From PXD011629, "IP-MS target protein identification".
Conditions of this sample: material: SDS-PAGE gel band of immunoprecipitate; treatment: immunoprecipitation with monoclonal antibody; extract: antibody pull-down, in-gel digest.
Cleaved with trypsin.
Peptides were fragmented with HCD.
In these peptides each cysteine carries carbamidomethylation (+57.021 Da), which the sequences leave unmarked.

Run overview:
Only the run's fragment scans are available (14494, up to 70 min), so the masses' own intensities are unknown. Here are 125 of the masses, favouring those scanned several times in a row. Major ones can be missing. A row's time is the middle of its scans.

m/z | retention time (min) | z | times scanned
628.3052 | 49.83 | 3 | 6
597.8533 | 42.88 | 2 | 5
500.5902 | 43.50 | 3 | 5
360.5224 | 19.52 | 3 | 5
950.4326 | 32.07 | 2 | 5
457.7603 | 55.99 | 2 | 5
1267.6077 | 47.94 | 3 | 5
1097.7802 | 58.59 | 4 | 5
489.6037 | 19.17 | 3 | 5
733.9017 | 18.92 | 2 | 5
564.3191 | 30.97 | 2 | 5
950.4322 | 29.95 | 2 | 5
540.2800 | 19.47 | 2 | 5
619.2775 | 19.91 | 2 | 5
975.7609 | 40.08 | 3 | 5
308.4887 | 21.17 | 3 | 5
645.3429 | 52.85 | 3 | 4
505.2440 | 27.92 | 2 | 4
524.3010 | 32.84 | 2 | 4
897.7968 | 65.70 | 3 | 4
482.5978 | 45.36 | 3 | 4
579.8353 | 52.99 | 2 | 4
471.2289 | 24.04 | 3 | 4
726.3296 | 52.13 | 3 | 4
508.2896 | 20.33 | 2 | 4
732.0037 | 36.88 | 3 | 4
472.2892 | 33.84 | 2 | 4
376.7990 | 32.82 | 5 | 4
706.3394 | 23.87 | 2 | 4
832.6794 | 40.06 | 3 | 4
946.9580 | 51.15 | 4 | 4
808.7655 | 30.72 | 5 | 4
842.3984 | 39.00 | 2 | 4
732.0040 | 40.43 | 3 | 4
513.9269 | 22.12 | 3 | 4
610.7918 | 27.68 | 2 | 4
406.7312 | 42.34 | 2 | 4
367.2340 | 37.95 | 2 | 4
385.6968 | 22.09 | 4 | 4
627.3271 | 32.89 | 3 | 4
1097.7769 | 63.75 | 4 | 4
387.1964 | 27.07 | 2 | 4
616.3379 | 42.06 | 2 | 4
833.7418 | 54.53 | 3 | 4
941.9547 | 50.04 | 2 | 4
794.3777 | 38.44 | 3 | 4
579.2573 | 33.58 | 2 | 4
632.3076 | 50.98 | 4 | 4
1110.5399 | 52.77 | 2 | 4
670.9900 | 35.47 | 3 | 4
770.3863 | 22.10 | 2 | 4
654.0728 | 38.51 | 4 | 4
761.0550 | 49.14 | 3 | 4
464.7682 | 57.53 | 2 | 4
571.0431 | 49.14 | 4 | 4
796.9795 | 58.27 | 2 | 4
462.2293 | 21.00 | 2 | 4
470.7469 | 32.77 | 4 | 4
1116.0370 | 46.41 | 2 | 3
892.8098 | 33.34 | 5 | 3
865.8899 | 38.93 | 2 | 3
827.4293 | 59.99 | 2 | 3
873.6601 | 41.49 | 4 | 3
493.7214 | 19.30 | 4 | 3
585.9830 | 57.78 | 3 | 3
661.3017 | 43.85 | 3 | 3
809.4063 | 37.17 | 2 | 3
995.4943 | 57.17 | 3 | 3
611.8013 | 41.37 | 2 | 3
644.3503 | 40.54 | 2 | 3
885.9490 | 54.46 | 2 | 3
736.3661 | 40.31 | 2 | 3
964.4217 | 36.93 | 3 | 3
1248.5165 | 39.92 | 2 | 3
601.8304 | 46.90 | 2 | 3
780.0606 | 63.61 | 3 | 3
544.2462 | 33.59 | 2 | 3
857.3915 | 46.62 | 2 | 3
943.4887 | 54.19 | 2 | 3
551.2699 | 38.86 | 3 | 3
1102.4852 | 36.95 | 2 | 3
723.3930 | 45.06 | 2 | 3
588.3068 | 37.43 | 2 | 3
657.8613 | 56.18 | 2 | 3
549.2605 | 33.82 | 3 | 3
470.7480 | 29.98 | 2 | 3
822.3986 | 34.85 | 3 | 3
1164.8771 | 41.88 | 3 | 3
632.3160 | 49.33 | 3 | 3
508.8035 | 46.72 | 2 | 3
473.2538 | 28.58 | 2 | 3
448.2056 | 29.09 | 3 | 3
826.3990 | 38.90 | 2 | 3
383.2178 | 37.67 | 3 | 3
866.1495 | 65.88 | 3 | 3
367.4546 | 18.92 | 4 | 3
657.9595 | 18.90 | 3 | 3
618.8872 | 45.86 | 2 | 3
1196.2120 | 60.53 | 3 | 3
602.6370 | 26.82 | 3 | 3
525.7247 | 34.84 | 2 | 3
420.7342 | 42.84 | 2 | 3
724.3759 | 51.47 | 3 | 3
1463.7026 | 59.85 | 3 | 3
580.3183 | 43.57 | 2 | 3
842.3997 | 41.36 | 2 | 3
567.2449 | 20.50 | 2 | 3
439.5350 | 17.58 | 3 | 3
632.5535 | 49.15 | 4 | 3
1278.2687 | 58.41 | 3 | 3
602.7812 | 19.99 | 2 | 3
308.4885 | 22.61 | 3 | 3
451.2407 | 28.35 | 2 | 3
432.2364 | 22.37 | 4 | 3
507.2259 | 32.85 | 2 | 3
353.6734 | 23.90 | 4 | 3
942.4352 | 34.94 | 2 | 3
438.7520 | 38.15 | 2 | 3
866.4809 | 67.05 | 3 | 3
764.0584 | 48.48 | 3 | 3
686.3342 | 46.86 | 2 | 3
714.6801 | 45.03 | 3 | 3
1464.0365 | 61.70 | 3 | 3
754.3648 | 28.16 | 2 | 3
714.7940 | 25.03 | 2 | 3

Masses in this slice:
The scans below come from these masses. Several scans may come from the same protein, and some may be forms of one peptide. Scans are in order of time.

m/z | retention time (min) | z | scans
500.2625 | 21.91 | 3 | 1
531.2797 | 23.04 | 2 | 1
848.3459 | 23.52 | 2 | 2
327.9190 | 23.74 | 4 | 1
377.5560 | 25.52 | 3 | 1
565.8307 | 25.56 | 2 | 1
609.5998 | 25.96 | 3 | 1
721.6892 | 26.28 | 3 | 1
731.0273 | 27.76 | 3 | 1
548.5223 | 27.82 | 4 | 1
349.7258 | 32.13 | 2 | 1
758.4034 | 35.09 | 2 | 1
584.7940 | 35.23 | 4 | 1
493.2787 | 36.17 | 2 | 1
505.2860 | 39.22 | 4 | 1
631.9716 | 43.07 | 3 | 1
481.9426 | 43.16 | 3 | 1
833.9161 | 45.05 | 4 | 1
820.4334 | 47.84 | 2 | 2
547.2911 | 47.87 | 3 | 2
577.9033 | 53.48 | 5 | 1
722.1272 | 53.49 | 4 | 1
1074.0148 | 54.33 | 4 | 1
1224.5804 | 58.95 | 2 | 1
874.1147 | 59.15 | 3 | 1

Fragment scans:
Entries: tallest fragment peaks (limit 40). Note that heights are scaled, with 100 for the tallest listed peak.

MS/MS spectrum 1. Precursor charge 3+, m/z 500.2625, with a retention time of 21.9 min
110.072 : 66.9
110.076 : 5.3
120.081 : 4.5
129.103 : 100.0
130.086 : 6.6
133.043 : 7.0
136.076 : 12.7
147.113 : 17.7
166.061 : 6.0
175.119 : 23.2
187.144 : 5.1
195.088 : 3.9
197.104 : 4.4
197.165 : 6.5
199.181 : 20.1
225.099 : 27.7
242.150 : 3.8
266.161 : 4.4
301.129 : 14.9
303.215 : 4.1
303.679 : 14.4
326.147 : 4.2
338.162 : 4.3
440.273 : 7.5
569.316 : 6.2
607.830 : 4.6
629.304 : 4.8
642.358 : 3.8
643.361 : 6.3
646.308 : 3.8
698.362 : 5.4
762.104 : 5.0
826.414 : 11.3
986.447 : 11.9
Annotation: y1 +K (147.113), y2 +R (303.215), y3 +H (440.273), y4 +E (569.316), y5 +E (698.362), y6 +Q (826.414), y7 +C (986.447), y10++ +TGL (629.304), y1-H2O (129.103), y1-NH3 (130.086), Imm-H (110.072), Imm-C(cam) (133.043)
Candidates, best first:
1. KITGLCQEEHRK | 99%
From: Large ribosomal subunit protein mL66 (MRPS18A, Q9NVS2, Homo sapiens)

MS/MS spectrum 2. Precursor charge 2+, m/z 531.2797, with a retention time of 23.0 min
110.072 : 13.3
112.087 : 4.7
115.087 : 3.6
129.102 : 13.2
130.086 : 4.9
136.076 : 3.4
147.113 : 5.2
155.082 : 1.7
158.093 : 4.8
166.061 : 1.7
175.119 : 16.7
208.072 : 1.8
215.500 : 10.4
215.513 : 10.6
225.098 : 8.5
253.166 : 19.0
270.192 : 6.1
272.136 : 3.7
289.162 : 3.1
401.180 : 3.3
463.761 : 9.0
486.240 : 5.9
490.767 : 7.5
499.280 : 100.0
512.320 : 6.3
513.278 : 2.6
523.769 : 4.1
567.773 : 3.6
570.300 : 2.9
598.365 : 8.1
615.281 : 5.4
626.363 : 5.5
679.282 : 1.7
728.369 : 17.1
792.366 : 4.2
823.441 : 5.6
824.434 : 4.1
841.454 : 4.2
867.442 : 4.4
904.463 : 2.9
Annotation: y1 +R (175.119), y2 +N (289.162), y5 +ENM[Oxidation] (679.282), y6 +I (792.366), b2 +IR (270.192), b4 +IE (512.320), b5 +N (626.363), y1-NH3 (158.093), y2-NH3 (272.136), y4-CH4SO (486.240), y5-CH4SO (615.281), y6-CH4SO (728.369), b2-NH3 (253.166), b7-CH4SO (823.441), a5 (598.365), p-CH4SO++ (499.280), internal RIEN (513.278), Imm-R-NH3 (112.087)
Candidates, best first:
1. IRIENM[Oxidation]NR | 99%
From: Large ribosomal subunit protein mL62 (MRPL58, Q14197, Homo sapiens)

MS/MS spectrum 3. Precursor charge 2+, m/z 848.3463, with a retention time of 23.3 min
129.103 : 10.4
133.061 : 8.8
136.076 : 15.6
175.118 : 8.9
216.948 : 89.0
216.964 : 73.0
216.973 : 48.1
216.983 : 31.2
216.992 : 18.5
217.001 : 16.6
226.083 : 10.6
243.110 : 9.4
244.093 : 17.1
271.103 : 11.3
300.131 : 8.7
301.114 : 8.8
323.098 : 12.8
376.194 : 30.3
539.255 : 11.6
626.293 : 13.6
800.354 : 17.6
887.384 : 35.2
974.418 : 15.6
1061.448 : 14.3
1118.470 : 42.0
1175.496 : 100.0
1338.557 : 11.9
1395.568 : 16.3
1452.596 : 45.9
Annotation: -
Candidates, best first: unknown
Several fragments fit a peptide of similar m/z: NQGGYGGSSSSSSYGSGR, 2+, precursor 847.85. Ions: y1 (175.118), b2 (243.110), b3 (300.131), y4 (376.194), y5 (539.255), y6 (626.293), y8 (800.354), y9 (887.384), y10 (974.418), y11 (1061.448), y12 (1118.470), y13 (1175.496), y14 (1338.557), y15 (1395.568), y16 (1452.596)

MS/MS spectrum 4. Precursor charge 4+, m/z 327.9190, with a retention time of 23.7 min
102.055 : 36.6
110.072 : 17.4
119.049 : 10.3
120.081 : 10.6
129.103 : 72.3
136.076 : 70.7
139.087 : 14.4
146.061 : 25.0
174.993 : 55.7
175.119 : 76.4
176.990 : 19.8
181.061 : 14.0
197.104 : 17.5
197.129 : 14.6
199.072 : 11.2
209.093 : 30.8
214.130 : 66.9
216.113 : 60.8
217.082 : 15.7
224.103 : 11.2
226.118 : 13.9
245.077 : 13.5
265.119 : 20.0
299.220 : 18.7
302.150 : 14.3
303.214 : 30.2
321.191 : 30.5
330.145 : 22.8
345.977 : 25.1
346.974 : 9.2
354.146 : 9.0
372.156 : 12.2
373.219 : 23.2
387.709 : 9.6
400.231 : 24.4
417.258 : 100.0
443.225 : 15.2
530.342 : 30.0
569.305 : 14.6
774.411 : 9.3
Annotation: y1 +R (175.119), y2 +K (303.214), y3 +N (417.258), y4 +I (530.342), y6 +DE (774.411), y6++ (387.709), y3-NH3 (400.231), y5-H2O++ (321.191), y7-H2O++ (443.225), b2-NH3 (226.118), Imm-E (102.055), Imm-Y (136.076)
Candidates, best first:
1. NKYEDEINKR | 99%
From: Keratin, type II cytoskeletal 1 (KRT1, P04264, Homo sapiens) (or a close relative), a common contaminant

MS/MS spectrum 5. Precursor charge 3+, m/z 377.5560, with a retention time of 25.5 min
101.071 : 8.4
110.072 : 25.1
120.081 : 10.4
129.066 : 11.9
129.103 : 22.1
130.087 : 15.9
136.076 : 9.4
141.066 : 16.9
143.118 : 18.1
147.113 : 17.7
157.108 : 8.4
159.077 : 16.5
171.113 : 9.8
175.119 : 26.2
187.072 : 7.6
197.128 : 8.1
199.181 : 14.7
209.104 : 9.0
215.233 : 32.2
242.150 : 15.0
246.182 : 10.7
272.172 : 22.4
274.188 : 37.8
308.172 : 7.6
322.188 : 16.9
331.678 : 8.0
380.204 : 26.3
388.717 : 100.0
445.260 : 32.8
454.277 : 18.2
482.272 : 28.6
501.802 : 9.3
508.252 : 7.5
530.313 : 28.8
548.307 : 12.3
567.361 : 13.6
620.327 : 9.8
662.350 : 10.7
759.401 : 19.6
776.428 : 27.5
Annotation: y1 +R (175.119), y2 +P (272.172), y6 (776.428), y6++ (388.717), y7++ +L (445.260), y8++ +L (501.802), y9++ +G (530.313), b2 +AG (129.066), b3 +L (242.150), y1-H2O (157.108), y4-NH3 (548.307), y5-NH3 (662.350), y5-NH3++ (331.678), y6-NH3 (759.401), y6-NH3++ (380.204), a2 (101.071), internal GL-CO (143.118), internal GL (171.113), Imm-H (110.072)
Candidates, best first:
1. AGLLPNHRPR | 99%
From: Large ribosomal subunit protein mL66 (MRPS18A, Q9NVS2, Homo sapiens)

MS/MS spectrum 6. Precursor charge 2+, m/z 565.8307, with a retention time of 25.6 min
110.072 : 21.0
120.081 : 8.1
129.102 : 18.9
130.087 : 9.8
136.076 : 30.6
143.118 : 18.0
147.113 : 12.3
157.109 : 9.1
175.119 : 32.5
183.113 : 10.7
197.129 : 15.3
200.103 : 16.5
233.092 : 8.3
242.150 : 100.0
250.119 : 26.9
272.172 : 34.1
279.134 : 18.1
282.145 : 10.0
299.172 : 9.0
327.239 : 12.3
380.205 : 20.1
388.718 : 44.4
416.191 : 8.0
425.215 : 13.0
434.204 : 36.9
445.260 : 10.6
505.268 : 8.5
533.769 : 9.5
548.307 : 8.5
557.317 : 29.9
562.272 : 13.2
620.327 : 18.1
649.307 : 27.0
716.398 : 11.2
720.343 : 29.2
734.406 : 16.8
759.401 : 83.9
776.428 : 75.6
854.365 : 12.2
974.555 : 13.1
Same neutral mass as scan 5, at another charge and at about the same time. Recurring here: that scan's b3, y1, y2, y6, y6++ and y7++.
Annotation: y1 +R (175.119), y2 +P (272.172), y6 (776.428), y6++ (388.718), y7++ +L (445.260), b3 +AGL (242.150), y1-H2O (157.109), y4-NH3 (548.307), y6-NH3 (759.401), y6-NH3++ (380.205), p-NH3++ (557.317), Imm-H (110.072)
Candidates, best first:
1. AGLLPNHRPR | 90%
From: Large ribosomal subunit protein mL66 (MRPS18A, Q9NVS2, Homo sapiens)

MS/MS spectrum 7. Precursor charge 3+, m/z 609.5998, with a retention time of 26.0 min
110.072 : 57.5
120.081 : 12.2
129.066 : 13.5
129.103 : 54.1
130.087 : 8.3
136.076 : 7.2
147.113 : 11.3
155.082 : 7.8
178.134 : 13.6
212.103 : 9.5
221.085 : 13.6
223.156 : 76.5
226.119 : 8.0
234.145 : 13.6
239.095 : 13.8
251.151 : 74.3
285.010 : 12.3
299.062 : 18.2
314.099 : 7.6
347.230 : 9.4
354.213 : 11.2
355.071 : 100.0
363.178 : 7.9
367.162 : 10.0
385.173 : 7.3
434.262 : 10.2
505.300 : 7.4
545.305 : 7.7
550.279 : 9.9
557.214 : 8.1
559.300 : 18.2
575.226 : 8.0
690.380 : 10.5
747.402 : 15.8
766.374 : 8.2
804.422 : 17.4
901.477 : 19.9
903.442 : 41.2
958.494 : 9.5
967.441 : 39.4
Annotation: -
Candidates, best first: unidentified

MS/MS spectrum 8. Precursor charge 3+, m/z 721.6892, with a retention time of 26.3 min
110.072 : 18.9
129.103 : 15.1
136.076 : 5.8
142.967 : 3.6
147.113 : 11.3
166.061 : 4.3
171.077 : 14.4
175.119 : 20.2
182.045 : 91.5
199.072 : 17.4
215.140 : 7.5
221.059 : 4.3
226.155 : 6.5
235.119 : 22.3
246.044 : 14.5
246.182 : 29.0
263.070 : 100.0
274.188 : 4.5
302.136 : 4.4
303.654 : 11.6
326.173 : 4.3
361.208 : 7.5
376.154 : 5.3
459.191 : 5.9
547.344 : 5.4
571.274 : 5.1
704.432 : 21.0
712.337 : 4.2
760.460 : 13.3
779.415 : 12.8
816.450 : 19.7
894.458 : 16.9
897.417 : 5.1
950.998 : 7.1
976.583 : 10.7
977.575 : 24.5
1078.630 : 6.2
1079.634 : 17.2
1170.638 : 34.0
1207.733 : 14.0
Annotation: y1 +K (147.113), y2 +V (246.182), y3 +D (361.208), y7 (816.450), y10 +PKE (1170.638), y14++ (779.415), y16++ +TE (894.458), y17++ +I (950.998), b2 +DM[Oxidation] (263.070), b3 +I (376.154), y1-H2O (129.103), b2-CH4SO (199.072), b4-H2O (459.191), internal TEA (302.136), internal PTKED (571.274)
Candidates, best first:
1. DM[Oxidation]ITEASQTPKEPTKEDVK | 90%
From: Large ribosomal subunit protein mL62 (MRPL58, Q14197, Homo sapiens)

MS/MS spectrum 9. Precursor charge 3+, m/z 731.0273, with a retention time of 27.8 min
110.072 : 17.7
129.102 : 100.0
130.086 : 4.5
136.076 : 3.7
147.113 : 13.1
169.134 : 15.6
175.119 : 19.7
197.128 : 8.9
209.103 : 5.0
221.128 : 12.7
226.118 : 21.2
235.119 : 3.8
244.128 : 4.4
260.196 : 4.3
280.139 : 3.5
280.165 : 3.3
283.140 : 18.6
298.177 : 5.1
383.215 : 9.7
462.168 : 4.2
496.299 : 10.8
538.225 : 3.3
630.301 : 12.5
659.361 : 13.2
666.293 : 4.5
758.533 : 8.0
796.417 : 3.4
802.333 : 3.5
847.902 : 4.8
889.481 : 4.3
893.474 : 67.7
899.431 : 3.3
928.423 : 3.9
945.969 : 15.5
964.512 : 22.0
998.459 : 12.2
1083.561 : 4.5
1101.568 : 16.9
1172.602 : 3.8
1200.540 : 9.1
Annotation: y1 +R (175.119), y3 +AH (383.215), y4 +I (496.299), y5 +Y (659.361), y6 +H (796.417), y7 +P (893.474), y8 +A (964.512), y9 +H (1101.568), y10 +A (1172.602), y14++ (847.902), y16++ +PV (945.969), b3-H2O (283.140), internal PV-CO (169.134), internal PV (197.128), internal AH (209.103), internal PH (235.119), internal DK (244.128), internal AHA (280.139), internal PVT-H2O (280.165), internal PVT (298.177), Imm-H (110.072), Imm-Y (136.076)
Candidates, best first:
1. GDKPVTYEEAHAPHYIAHR | 99%
From: Small ribosomal subunit protein uS3m (MRPS24, Q96EL2, Homo sapiens)

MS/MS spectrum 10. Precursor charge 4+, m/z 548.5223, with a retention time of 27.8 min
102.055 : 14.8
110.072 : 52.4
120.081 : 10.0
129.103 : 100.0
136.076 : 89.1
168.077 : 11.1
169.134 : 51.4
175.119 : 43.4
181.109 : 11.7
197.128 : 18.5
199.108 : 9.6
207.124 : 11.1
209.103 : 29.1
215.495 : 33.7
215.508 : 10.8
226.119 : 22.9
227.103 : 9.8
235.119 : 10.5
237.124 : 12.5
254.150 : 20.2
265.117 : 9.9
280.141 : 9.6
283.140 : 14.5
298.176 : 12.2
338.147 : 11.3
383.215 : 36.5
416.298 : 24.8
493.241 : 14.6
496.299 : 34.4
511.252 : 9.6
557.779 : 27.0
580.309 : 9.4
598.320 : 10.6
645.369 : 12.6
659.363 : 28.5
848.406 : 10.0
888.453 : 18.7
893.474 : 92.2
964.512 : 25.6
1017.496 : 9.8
The same neutral mass as scan 9, in a different charge state and at about the same time. Recurring here: scan 9's y1, y3, y4, y5, y7 and y8.
Annotation: y1 +R (175.119), y3 +AH (383.215), y4 +I (496.299), y5 +Y (659.363), y7 +PH (893.474), y8 +A (964.512), b6 (598.320), b3-H2O (283.140), b6-H2O (580.309), internal PV-CO (169.134), internal AH-CO (181.109), internal PV (197.128), internal PH-CO (207.124), internal AH (209.103), internal PH (235.119), internal TY-CO (237.124), internal TY (265.117), internal AHA (280.141), internal PVT (298.176), internal EAH (338.147), Imm-E (102.055), Imm-H (110.072), Imm-Y (136.076)
Candidates, best first:
1. GDKPVTYEEAHAPHYIAHR | 90%
From: Small ribosomal subunit protein uS3m (MRPS24, Q96EL2, Homo sapiens)

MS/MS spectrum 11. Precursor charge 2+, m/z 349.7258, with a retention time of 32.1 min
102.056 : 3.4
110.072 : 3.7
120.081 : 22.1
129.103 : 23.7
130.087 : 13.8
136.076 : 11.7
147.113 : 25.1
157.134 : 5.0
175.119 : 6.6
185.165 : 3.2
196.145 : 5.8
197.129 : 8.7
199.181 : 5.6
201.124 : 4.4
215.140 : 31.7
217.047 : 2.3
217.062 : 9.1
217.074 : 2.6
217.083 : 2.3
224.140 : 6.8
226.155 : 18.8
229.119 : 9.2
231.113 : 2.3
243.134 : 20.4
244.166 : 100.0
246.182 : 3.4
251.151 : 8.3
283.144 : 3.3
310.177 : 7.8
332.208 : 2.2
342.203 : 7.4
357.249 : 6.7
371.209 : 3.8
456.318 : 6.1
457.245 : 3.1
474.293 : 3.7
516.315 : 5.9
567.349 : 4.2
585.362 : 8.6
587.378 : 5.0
Annotation: -
Candidates, best first:
1. PIIVIGS | 15%
2. PILVLGS | 15%
3. PLLVLGS | 15%
From: ABC transporter B family member 4 (ABCB4_2, A0A3L6FB64, Zea mays), if the peptide is right

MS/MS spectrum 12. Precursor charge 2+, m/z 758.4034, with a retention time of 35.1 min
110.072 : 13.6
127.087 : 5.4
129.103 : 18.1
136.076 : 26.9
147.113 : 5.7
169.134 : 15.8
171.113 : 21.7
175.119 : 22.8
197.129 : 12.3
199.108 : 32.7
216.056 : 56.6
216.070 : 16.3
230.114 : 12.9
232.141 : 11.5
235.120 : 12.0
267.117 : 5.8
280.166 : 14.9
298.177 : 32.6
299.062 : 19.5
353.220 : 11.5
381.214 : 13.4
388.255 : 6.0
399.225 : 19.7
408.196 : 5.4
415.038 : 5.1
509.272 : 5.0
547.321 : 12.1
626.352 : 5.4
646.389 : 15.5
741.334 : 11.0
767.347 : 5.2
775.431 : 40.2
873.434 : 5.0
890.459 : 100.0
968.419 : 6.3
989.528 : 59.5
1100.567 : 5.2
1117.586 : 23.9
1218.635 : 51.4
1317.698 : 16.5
Annotation: y1 +R (175.119), y5 (547.321), y6 +V (646.389), y7 +E (775.431), y8 +N[Deamidated] (890.459), y9 +V (989.528), y10 +Q (1117.586), y11 +T (1218.635), y12 +V (1317.698), b2 +TP (199.108), b3 +V (298.177), b4 +T (399.225), b6 +QV (626.352), y8-NH3 (873.434), y10-NH3 (1100.567), b3-H2O (280.166), b4-H2O (381.214), b5-H2O (509.272), a2 (171.113), internal PV-CO (169.134), internal PV (197.129), internal TQ (230.114)
Candidates, best first:
1. TPVTQVN[Deamidated]EVTGTLR | 99%
From: Large ribosomal subunit protein mL49 (MRPL49, Q13405, Homo sapiens)

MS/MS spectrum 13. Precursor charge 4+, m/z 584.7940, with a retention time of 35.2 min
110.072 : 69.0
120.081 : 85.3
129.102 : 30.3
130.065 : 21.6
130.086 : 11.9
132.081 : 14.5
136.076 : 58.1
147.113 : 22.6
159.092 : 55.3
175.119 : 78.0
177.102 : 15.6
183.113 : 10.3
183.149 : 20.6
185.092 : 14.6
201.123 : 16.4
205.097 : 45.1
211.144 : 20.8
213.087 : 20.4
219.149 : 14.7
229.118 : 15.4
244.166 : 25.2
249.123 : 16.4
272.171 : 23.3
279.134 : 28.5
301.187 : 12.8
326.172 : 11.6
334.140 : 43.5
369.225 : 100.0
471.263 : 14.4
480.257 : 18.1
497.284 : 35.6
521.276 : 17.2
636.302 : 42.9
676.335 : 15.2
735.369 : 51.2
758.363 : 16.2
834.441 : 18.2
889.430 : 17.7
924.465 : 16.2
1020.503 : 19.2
Annotation: y1 +R (175.119), y2 +P (272.171), y3 +P (369.225), y4 +Q (497.284), y8 (924.465), b2 +IP (211.144), b3 +D (326.172), y4-NH3 (480.257), a2 (183.149), internal PS (185.092), internal PD (213.087), Imm-H (110.072), Imm-Y (136.076), Imm-W (159.092)
Candidates, best first:
1. IPDPPKHEHYPTPSGWQPPR | 90%
From: Large ribosomal subunit protein mL49 (MRPL49, Q13405, Homo sapiens)

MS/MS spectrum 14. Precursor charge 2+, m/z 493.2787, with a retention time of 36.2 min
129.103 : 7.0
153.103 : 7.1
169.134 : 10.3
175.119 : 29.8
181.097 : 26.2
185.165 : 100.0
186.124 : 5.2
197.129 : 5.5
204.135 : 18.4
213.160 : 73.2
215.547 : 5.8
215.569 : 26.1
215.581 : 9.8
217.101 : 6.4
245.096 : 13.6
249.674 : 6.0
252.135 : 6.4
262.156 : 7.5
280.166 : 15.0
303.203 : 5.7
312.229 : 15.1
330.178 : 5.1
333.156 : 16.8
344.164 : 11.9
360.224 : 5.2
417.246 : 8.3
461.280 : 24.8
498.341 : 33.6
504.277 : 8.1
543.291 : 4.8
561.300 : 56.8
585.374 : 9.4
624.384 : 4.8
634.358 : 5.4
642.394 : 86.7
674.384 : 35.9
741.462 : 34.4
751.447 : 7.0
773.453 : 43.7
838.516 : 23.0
Annotation: y1 +R (175.119), y4 +PLL (498.341), y4++ (249.674), y5 +S (585.374), y6 +G (642.394), y7 +V (741.462), y8 +P (838.516), b2 +M[Oxidation]P (245.096), b3 +V (344.164), y6-H2O (624.384), b2-CH4SO (181.097), b3-CH4SO (280.166), b7-CH4SO (634.358), a2 (217.101), p-CH4SO++ (461.280)
Candidates, best first:
1. M[Oxidation]PVGSPLLR | 99%
From: Large ribosomal subunit protein mL66 (MRPS18A, Q9NVS2, Homo sapiens)
Further peaks fit a co-eluting peptide: LVVLGSGGVGK, 2+, precursor 493.31. Ions: y2 (204.135), b2 (213.160), y3 (303.203), b3 (312.229), y4 (360.224), y5 (417.246), y6 (504.277), y7 (561.300), y8 (674.384), y9 (773.453)

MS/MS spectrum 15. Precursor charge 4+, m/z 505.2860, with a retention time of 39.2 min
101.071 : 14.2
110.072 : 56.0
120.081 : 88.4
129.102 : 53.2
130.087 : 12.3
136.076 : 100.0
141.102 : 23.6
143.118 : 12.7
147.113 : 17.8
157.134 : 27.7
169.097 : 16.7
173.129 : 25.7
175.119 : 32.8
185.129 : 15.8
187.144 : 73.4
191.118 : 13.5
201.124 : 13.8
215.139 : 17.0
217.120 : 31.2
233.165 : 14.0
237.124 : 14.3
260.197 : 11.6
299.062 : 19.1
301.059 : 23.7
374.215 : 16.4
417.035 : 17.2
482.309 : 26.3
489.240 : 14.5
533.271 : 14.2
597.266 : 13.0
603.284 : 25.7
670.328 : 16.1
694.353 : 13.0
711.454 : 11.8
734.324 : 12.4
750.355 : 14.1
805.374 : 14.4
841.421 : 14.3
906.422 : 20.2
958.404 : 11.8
Annotation: y1 +R (175.119), y5 (597.266), y6 +H (734.324), b2 +LA (185.129), y5-CH4SO (533.271), y6-CH4SO (670.328), a2 (157.134), Imm-H (110.072), Imm-F (120.081)
Candidates, best first:
1. LASLGLKFNKIVHSSM[Oxidation]TR | 60%
From: Serine/threonine-protein phosphatase PGAM5, mitochondrial (PGAM5, Q96HS1, Homo sapiens), if the peptide is right

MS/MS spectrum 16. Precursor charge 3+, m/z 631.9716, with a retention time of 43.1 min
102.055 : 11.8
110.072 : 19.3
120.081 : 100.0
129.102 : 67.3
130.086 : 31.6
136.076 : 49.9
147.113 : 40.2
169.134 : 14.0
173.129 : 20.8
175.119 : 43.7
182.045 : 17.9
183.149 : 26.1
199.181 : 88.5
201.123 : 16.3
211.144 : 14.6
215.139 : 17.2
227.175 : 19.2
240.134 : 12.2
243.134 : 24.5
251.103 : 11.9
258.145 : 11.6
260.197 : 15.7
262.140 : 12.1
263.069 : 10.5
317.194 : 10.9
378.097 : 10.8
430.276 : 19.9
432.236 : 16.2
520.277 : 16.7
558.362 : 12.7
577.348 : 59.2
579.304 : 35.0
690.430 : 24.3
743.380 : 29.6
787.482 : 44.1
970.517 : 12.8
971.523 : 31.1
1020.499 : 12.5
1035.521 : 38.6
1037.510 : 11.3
Annotation: y1 +R (175.119), y3 +AA (317.194), y4 +L (430.276), y5 +F (577.348), y6 +L (690.430), y7 +P (787.482), b2 +DM[Oxidation] (263.069), Imm-E (102.055), Imm-F (120.081)
Candidates, best first:
1. DM[Oxidation]QDNKEETPLFLAAR | 90%
From: Neurogenic locus notch homolog protein 2 (NOTCH2, Q04721, Homo sapiens)

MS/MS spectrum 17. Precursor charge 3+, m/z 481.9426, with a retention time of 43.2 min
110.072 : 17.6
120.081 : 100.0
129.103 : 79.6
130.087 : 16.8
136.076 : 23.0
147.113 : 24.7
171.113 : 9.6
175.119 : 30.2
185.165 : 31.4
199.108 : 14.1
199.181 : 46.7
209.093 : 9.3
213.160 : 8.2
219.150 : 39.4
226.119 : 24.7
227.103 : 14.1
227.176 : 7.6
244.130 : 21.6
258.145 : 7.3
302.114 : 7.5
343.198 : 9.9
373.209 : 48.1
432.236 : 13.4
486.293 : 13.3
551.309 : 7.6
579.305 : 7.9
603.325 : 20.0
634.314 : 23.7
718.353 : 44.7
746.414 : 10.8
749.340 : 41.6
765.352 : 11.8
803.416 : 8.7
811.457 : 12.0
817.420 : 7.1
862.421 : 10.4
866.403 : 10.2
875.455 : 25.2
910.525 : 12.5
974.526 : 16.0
Annotation: y1 +K (147.113), y3 +PE (373.209), y4 +L (486.293), y6 +LM[Oxidation] (746.414), y7 +E (875.455), y8 +V (974.526), b2 +LL (227.176), y1-H2O (129.103), y1-NH3 (130.087), y2-H2O (258.145), y7-CH4SO (811.457), y8-CH4SO (910.525), a2 (199.181), internal DKV (343.198)
Candidates, best first:
1. LLDKVELM[Oxidation]LPEK | 99%
From: Mitochondrial pyruvate carrier 2 (MPC2, O95563, Homo sapiens)

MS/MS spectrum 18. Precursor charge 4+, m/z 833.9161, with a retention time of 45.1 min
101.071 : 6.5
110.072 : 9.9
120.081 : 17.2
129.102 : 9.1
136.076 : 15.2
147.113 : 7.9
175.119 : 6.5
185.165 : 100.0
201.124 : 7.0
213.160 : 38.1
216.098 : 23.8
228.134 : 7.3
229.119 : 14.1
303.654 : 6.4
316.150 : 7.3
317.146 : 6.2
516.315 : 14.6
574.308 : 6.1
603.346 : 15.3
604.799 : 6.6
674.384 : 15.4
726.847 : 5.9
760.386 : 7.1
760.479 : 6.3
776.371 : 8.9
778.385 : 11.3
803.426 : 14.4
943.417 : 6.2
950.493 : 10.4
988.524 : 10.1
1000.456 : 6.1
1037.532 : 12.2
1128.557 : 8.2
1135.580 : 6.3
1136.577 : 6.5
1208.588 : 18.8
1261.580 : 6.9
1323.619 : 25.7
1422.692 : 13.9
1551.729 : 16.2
Annotation: y1 +K (147.113), y5 (516.315), y6 +S (603.346), y7 +A (674.384), y8 +E (803.426), y9 +F (950.493), y10 +S (1037.532), y12 +GN (1208.588), y12++ (604.799), y13 +D (1323.619), y14 +V (1422.692), y15 +E (1551.729), y15++ (776.371), b2 +LV (213.160), y1-H2O (129.102), a2 (185.165), internal VE-CO (201.124), internal SQ (216.098), internal VE (229.119), internal SVE (316.150), internal SQT (317.146), Imm-Q (101.071), Imm-H (110.072), Imm-F (120.081)
Candidates, best first:
1. LVSQTGPVHAPIFTM[Oxidation]SVEVDGNSFEASGPSKK | 90%
From: Interleukin enhancer-binding factor 3 (ILF3, Q12906, Homo sapiens)

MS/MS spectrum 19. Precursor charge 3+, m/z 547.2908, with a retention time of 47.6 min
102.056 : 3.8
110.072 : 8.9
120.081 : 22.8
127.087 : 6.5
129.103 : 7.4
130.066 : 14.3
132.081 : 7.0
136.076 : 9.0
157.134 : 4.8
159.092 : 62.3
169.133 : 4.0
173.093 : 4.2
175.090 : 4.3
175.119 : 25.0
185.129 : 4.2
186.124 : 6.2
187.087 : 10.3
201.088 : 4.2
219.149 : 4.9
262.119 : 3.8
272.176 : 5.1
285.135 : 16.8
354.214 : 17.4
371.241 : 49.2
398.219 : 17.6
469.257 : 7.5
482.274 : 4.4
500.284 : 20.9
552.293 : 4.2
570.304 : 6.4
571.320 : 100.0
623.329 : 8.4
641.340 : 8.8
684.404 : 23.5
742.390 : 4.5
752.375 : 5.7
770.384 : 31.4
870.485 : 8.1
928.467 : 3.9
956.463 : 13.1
Annotation: y1 +R (175.119), y3 +PV (371.241), y3++ (186.124), y4 +E (500.284), y5 +A (571.320), y6 +I (684.404), y7 +W (870.485), b2 +FH (285.135), b3 +L (398.219), b4 +A (469.257), b5 +T (570.304), b6 +A (641.340), b7 +E (770.384), b8 +W (956.463), y3-NH3 (354.214), y4-H2O (482.274), b5-H2O (552.293), b6-H2O (623.329), b7-H2O (752.375), a7 (742.390), a8 (928.467), internal LA-CO (157.134), internal AT (173.093), internal LA (185.129), internal AE (201.088), Imm-E (102.056), Imm-H (110.072), Imm-F (120.081), Imm-W (159.092)
Candidates, best first:
1. FHLATAEWIAEPVR | 99%
From: Large ribosomal subunit protein mL62 (MRPL58, Q14197, Homo sapiens)

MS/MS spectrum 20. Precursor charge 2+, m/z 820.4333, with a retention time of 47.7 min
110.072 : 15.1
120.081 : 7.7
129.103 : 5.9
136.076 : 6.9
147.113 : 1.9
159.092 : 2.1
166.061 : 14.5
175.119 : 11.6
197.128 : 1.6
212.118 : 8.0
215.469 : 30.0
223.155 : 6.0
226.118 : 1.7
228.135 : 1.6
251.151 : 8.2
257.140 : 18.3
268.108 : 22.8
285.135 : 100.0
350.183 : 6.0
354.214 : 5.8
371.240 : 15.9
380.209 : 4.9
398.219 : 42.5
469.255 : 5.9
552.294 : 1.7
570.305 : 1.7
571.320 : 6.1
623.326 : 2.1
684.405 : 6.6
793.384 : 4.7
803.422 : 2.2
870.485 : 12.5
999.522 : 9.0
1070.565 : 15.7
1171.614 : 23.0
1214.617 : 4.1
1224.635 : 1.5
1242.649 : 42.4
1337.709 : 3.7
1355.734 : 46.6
The same neutral mass as scan 19, in a different charge state and at about the same time. Shared peaks include scan 19's b3, b4, b5, y1, y3, y5, y6 and y7.
Annotation: y1 +R (175.119), y3 +PV (371.240), y5 +AE (571.320), y6 +I (684.405), y7 +W (870.485), y8 +E (999.522), y9 +A (1070.565), y10 +T (1171.614), y11 +A (1242.649), y12 +L (1355.734), b2 +FH (285.135), b3 +L (398.219), b4 +A (469.255), b5 +T (570.305), y3-NH3 (354.214), y11-H2O (1224.635), b3-H2O (380.209), b5-H2O (552.294), b6-H2O (623.326), a2 (257.140), internal PV (197.128), internal HL-CO (223.155), internal HL (251.151), Imm-H (110.072), Imm-F (120.081), Imm-W (159.092)
Candidates, best first:
1. FHLATAEWIAEPVR | 99%
From: Large ribosomal subunit protein mL62 (MRPL58, Q14197, Homo sapiens)

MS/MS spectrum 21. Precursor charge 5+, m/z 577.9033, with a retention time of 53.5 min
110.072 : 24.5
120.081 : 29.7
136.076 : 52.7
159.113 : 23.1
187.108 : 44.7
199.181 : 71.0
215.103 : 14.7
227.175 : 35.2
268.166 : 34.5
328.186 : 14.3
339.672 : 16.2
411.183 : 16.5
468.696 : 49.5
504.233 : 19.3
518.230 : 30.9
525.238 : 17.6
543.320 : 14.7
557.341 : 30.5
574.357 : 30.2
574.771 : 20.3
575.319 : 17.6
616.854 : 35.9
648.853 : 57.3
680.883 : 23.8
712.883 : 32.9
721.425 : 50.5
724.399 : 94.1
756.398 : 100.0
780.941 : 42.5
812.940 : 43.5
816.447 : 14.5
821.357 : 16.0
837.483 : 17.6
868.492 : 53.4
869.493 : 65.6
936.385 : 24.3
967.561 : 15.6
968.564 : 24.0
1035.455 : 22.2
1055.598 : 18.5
Annotation: y10++ (575.319), y11++ +F (648.853), y12++ +Q (712.883), y13++ +S (756.398), y14++ +L (812.940), b6 (821.357), b6++ (411.183), b7 +D (936.385), b7++ (468.696), b8 +V (1035.455), b8++ (518.230), b9++ +L (574.771), y8-CH4SO (816.447), y10-CH4SO++ (543.320), y11-CH4SO++ (616.854), y12-CH4SO++ (680.883), y13-CH4SO++ (724.399), y14-CH4SO++ (780.941), internal DV-CO (187.108), internal LL-CO (199.181), internal DV (215.103), internal LL (227.175), internal DVL (328.186), Imm-H (110.072), Imm-F (120.081), Imm-Y (136.076)
Candidates, best first:
1. HKYNYDDVLLLSQFIRPHGGM[Oxidation]LPR | 90%
From: Large ribosomal subunit protein mL66 (MRPS18A, Q9NVS2, Homo sapiens)

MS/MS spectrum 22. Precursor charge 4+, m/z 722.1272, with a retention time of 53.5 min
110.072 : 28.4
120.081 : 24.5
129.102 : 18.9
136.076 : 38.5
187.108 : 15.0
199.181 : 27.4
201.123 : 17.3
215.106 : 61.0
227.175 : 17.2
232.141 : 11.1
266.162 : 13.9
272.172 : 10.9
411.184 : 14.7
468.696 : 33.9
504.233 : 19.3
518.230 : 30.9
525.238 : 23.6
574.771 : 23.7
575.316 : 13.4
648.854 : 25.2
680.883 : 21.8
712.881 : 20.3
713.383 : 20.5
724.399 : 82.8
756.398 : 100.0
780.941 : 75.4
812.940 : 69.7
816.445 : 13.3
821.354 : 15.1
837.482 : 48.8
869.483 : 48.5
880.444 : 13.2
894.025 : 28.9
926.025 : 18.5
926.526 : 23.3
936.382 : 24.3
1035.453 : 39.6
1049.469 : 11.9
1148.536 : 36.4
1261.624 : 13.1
The same neutral mass as scan 21, at another charge and at about the same time. Recurring here: scan 21's b8, b8++, b9++, y10++, y11++, y12++, y13++ and y14++.
Annotation: y2 +PR (272.172), y8 (880.444), y10++ +IR (575.316), y11++ +F (648.854), y12++ +Q (712.881), y13++ +S (756.398), y14++ +L (812.940), y15++ +L (869.483), y16++ +L (926.025), b2 +HK (266.162), b6 (821.354), b6++ (411.184), b7 +D (936.382), b7++ (468.696), b8 +V (1035.453), b8++ (518.230), b9 +L (1148.536), b9++ (574.771), b10 +L (1261.624), y8-CH4SO (816.445), y12-CH4SO++ (680.883), y13-CH4SO++ (724.399), y14-CH4SO++ (780.941), y15-CH4SO++ (837.482), y16-CH4SO++ (894.025), internal LL-CO (199.181), internal LS (201.123), internal LL (227.175), Imm-H (110.072), Imm-F (120.081), Imm-Y (136.076), y12++ M+1 (713.383), y16++ M+1 (926.526)
Candidates, best first:
1. HKYNYDDVLLLSQFIRPHGGM[Oxidation]LPR | 99%
From: Large ribosomal subunit protein mL66 (MRPS18A, Q9NVS2, Homo sapiens)

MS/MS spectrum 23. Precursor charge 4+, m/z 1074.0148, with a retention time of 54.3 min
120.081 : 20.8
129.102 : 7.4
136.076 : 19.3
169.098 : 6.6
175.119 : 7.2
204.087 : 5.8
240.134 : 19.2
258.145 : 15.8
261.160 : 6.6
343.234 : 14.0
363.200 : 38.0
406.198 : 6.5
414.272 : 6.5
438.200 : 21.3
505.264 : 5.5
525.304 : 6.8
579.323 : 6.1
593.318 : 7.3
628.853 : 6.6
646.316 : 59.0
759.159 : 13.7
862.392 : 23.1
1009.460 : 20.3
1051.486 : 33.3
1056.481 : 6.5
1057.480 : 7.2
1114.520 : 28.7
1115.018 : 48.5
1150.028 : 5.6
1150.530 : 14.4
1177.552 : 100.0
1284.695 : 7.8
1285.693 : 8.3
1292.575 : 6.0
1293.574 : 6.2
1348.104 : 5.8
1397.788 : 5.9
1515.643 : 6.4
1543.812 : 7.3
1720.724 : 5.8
Annotation: y1 +R (175.119), y3 +ST (363.200), y6 +PAD (646.316), y8 +SE (862.392), y9 +F (1009.460), y11 +PA (1177.552), y12 +D (1292.575), y20++ (1114.520), y21++ +A (1150.028), b3 +ISG (258.145), b12++ (593.318), b13 +V (1284.695), b14 +L (1397.788), y19-NH3++ (1057.480), b3-H2O (240.134), internal AP (169.098), internal FL (261.160), internal PPQD (438.200), internal PNTLV (525.304), Imm-F (120.081), Imm-Y (136.076), y20++ M+1 (1115.018), y21++ M+1 (1150.530), b13 M+1 (1285.693), y12 M+1 (1293.574)
Candidates, best first:
1. ISGLGGM[Oxidation]KPNTLVLGFYDDAPPQDHFLTDPAFSEPADSTR | 90%
From: Solute carrier family 12 member 9 (SLC12A9, Q9BXP2, Homo sapiens)

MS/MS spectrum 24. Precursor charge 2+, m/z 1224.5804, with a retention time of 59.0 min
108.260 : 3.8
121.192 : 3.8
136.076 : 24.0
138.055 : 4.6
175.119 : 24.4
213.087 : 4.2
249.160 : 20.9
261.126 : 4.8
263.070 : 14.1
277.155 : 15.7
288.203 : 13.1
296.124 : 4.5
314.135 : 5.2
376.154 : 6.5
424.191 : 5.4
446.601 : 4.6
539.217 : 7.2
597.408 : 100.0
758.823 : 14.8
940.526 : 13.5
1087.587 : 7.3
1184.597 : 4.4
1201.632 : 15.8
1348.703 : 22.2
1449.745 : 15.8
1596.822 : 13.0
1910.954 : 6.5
Annotation: y1 +R (175.119), y2 +L (288.203), y5 +PLV (597.408), y8 +NND (940.526), y9 +F (1087.587), y10 +N (1201.632), y11 +F (1348.703), y12 +T (1449.745), y13 +F (1596.822), b2 +YL (277.155), b3 +M[Oxidation] (424.191), b4 +D (539.217), y10-NH3 (1184.597), a2 (249.160), internal DP (213.087), internal LM[Oxidation] (261.126), internal M[Oxidation]D (263.070), internal PDT-H2O (296.124), internal PDT (314.135), internal LM[Oxidation]D (376.154), Imm-Y (136.076)
Candidates, best first:
1. YLM[Oxidation]DPDTFTFNFNNDPLVLR | 99%
From: DNA dC->dU-editing enzyme APOBEC-3B (APOBEC3B, Q9UH17, Homo sapiens)

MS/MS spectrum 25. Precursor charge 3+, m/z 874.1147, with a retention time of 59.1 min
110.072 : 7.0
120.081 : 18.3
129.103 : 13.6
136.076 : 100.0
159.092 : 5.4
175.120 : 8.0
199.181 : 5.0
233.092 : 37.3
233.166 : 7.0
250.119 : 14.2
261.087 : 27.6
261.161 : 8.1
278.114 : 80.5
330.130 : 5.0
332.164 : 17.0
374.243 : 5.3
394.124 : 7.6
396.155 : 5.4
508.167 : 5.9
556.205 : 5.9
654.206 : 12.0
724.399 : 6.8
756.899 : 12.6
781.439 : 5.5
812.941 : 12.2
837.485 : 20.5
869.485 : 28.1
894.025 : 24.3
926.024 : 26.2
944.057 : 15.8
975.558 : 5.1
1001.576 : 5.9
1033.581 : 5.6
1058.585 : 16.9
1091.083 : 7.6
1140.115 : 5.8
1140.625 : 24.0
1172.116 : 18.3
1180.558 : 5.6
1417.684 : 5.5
Against scan 22, this peptide measures about 265.16 Da lighter. Recurring here: scan 22's y14++, y15++ and y16++. Shifted by that mass: that scan's b6 to 556.205 (b4 here).
Annotation: y1 +R (175.120), y14++ (812.941), y15++ +L (869.485), y16++ +L (926.024), y17++ +V (975.558), y20++ +YDD (1172.116), b2 +YN (278.114), b4 +YD (556.205), y15-CH4SO++ (837.485), y16-CH4SO++ (894.025), y20-CH4SO++ (1140.115), b2-NH3 (261.087), b5-NH3 (654.206), a2 (250.119), internal FI-CO (233.166), internal FI (261.161), internal DDV (330.130), internal YDD (394.124), internal NYDD (508.167), Imm-H (110.072), Imm-F (120.081), Imm-Y (136.076)
Candidates, best first:
1. YNYDDVLLLSQFIRPHGGM[Oxidation]LPR | 90%
From: Large ribosomal subunit protein mL66 (MRPS18A, Q9NVS2, Homo sapiens)

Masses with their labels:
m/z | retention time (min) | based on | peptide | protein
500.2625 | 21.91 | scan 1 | KITGLCQEEHRK | MRPS18A
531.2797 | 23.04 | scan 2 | IRIENM[Oxidation]NR | MRPL58
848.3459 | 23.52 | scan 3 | unlabelled | -
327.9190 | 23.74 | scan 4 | NKYEDEINKR | KRT1 of Homo sapiens (or a close relative), a contaminant
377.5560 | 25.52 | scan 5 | AGLLPNHRPR | MRPS18A
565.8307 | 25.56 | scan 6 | AGLLPNHRPR | MRPS18A
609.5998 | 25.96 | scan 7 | unlabelled | -
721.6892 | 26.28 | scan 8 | DM[Oxidation]ITEASQTPKEPTKEDVK | MRPL58
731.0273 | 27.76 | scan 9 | GDKPVTYEEAHAPHYIAHR | MRPS24
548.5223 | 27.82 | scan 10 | GDKPVTYEEAHAPHYIAHR | MRPS24
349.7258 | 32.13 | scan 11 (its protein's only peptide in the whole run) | PIIVIGS (only a guess) | ABC transporter B family member 4 (A0A3L6FB64), if the peptide is right (rests on one peptide)
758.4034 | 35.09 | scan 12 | TPVTQVN[Deamidated]EVTGTLR | MRPL49
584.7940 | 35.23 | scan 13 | IPDPPKHEHYPTPSGWQPPR | MRPL49
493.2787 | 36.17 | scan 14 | M[Oxidation]PVGSPLLR | MRPS18A
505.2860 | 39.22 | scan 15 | LASLGLKFNKIVHSSM[Oxidation]TR (uncertain) | PGAM5, if the peptide is right
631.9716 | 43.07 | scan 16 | DM[Oxidation]QDNKEETPLFLAAR | NOTCH2
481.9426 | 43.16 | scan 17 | LLDKVELM[Oxidation]LPEK | MPC2
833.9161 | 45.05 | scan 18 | LVSQTGPVHAPIFTM[Oxidation]SVEVDGNSFEASGPSKK | ILF3
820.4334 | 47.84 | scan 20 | FHLATAEWIAEPVR | MRPL58
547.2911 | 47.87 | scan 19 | FHLATAEWIAEPVR | MRPL58
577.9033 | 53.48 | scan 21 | HKYNYDDVLLLSQFIRPHGGM[Oxidation]LPR | MRPS18A
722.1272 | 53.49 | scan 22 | HKYNYDDVLLLSQFIRPHGGM[Oxidation]LPR | MRPS18A
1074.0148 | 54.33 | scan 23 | ISGLGGM[Oxidation]KPNTLVLGFYDDAPPQDHFLTDPAFSEPADSTR | SLC12A9
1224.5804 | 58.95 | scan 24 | YLM[Oxidation]DPDTFTFNFNNDPLVLR | APOBEC3B
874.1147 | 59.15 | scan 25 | YNYDDVLLLSQFIRPHGGM[Oxidation]LPR | MRPS18A

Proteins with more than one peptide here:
- Scans 1, 5, 6, 14, 21, 22 and 25: 5 peptides of Large ribosomal subunit protein mL66 (MRPS18A, Q9NVS2, Homo sapiens). These scans cover residues 79-114, 125-134 and 174-182 of its 196 residues.
- Scans 2, 8, 19 and 20: 3 peptides of Large ribosomal subunit protein mL62 (MRPL58, Q14197, Homo sapiens). These scans cover residues 103-116, 156-174 and 178-185 of its 206 residues.
- Scans 12 and 13: 2 peptides of Large ribosomal subunit protein mL49 (MRPL49, Q13405, Homo sapiens). These scans cover residues 57-76 and 135-148 of its 166 residues.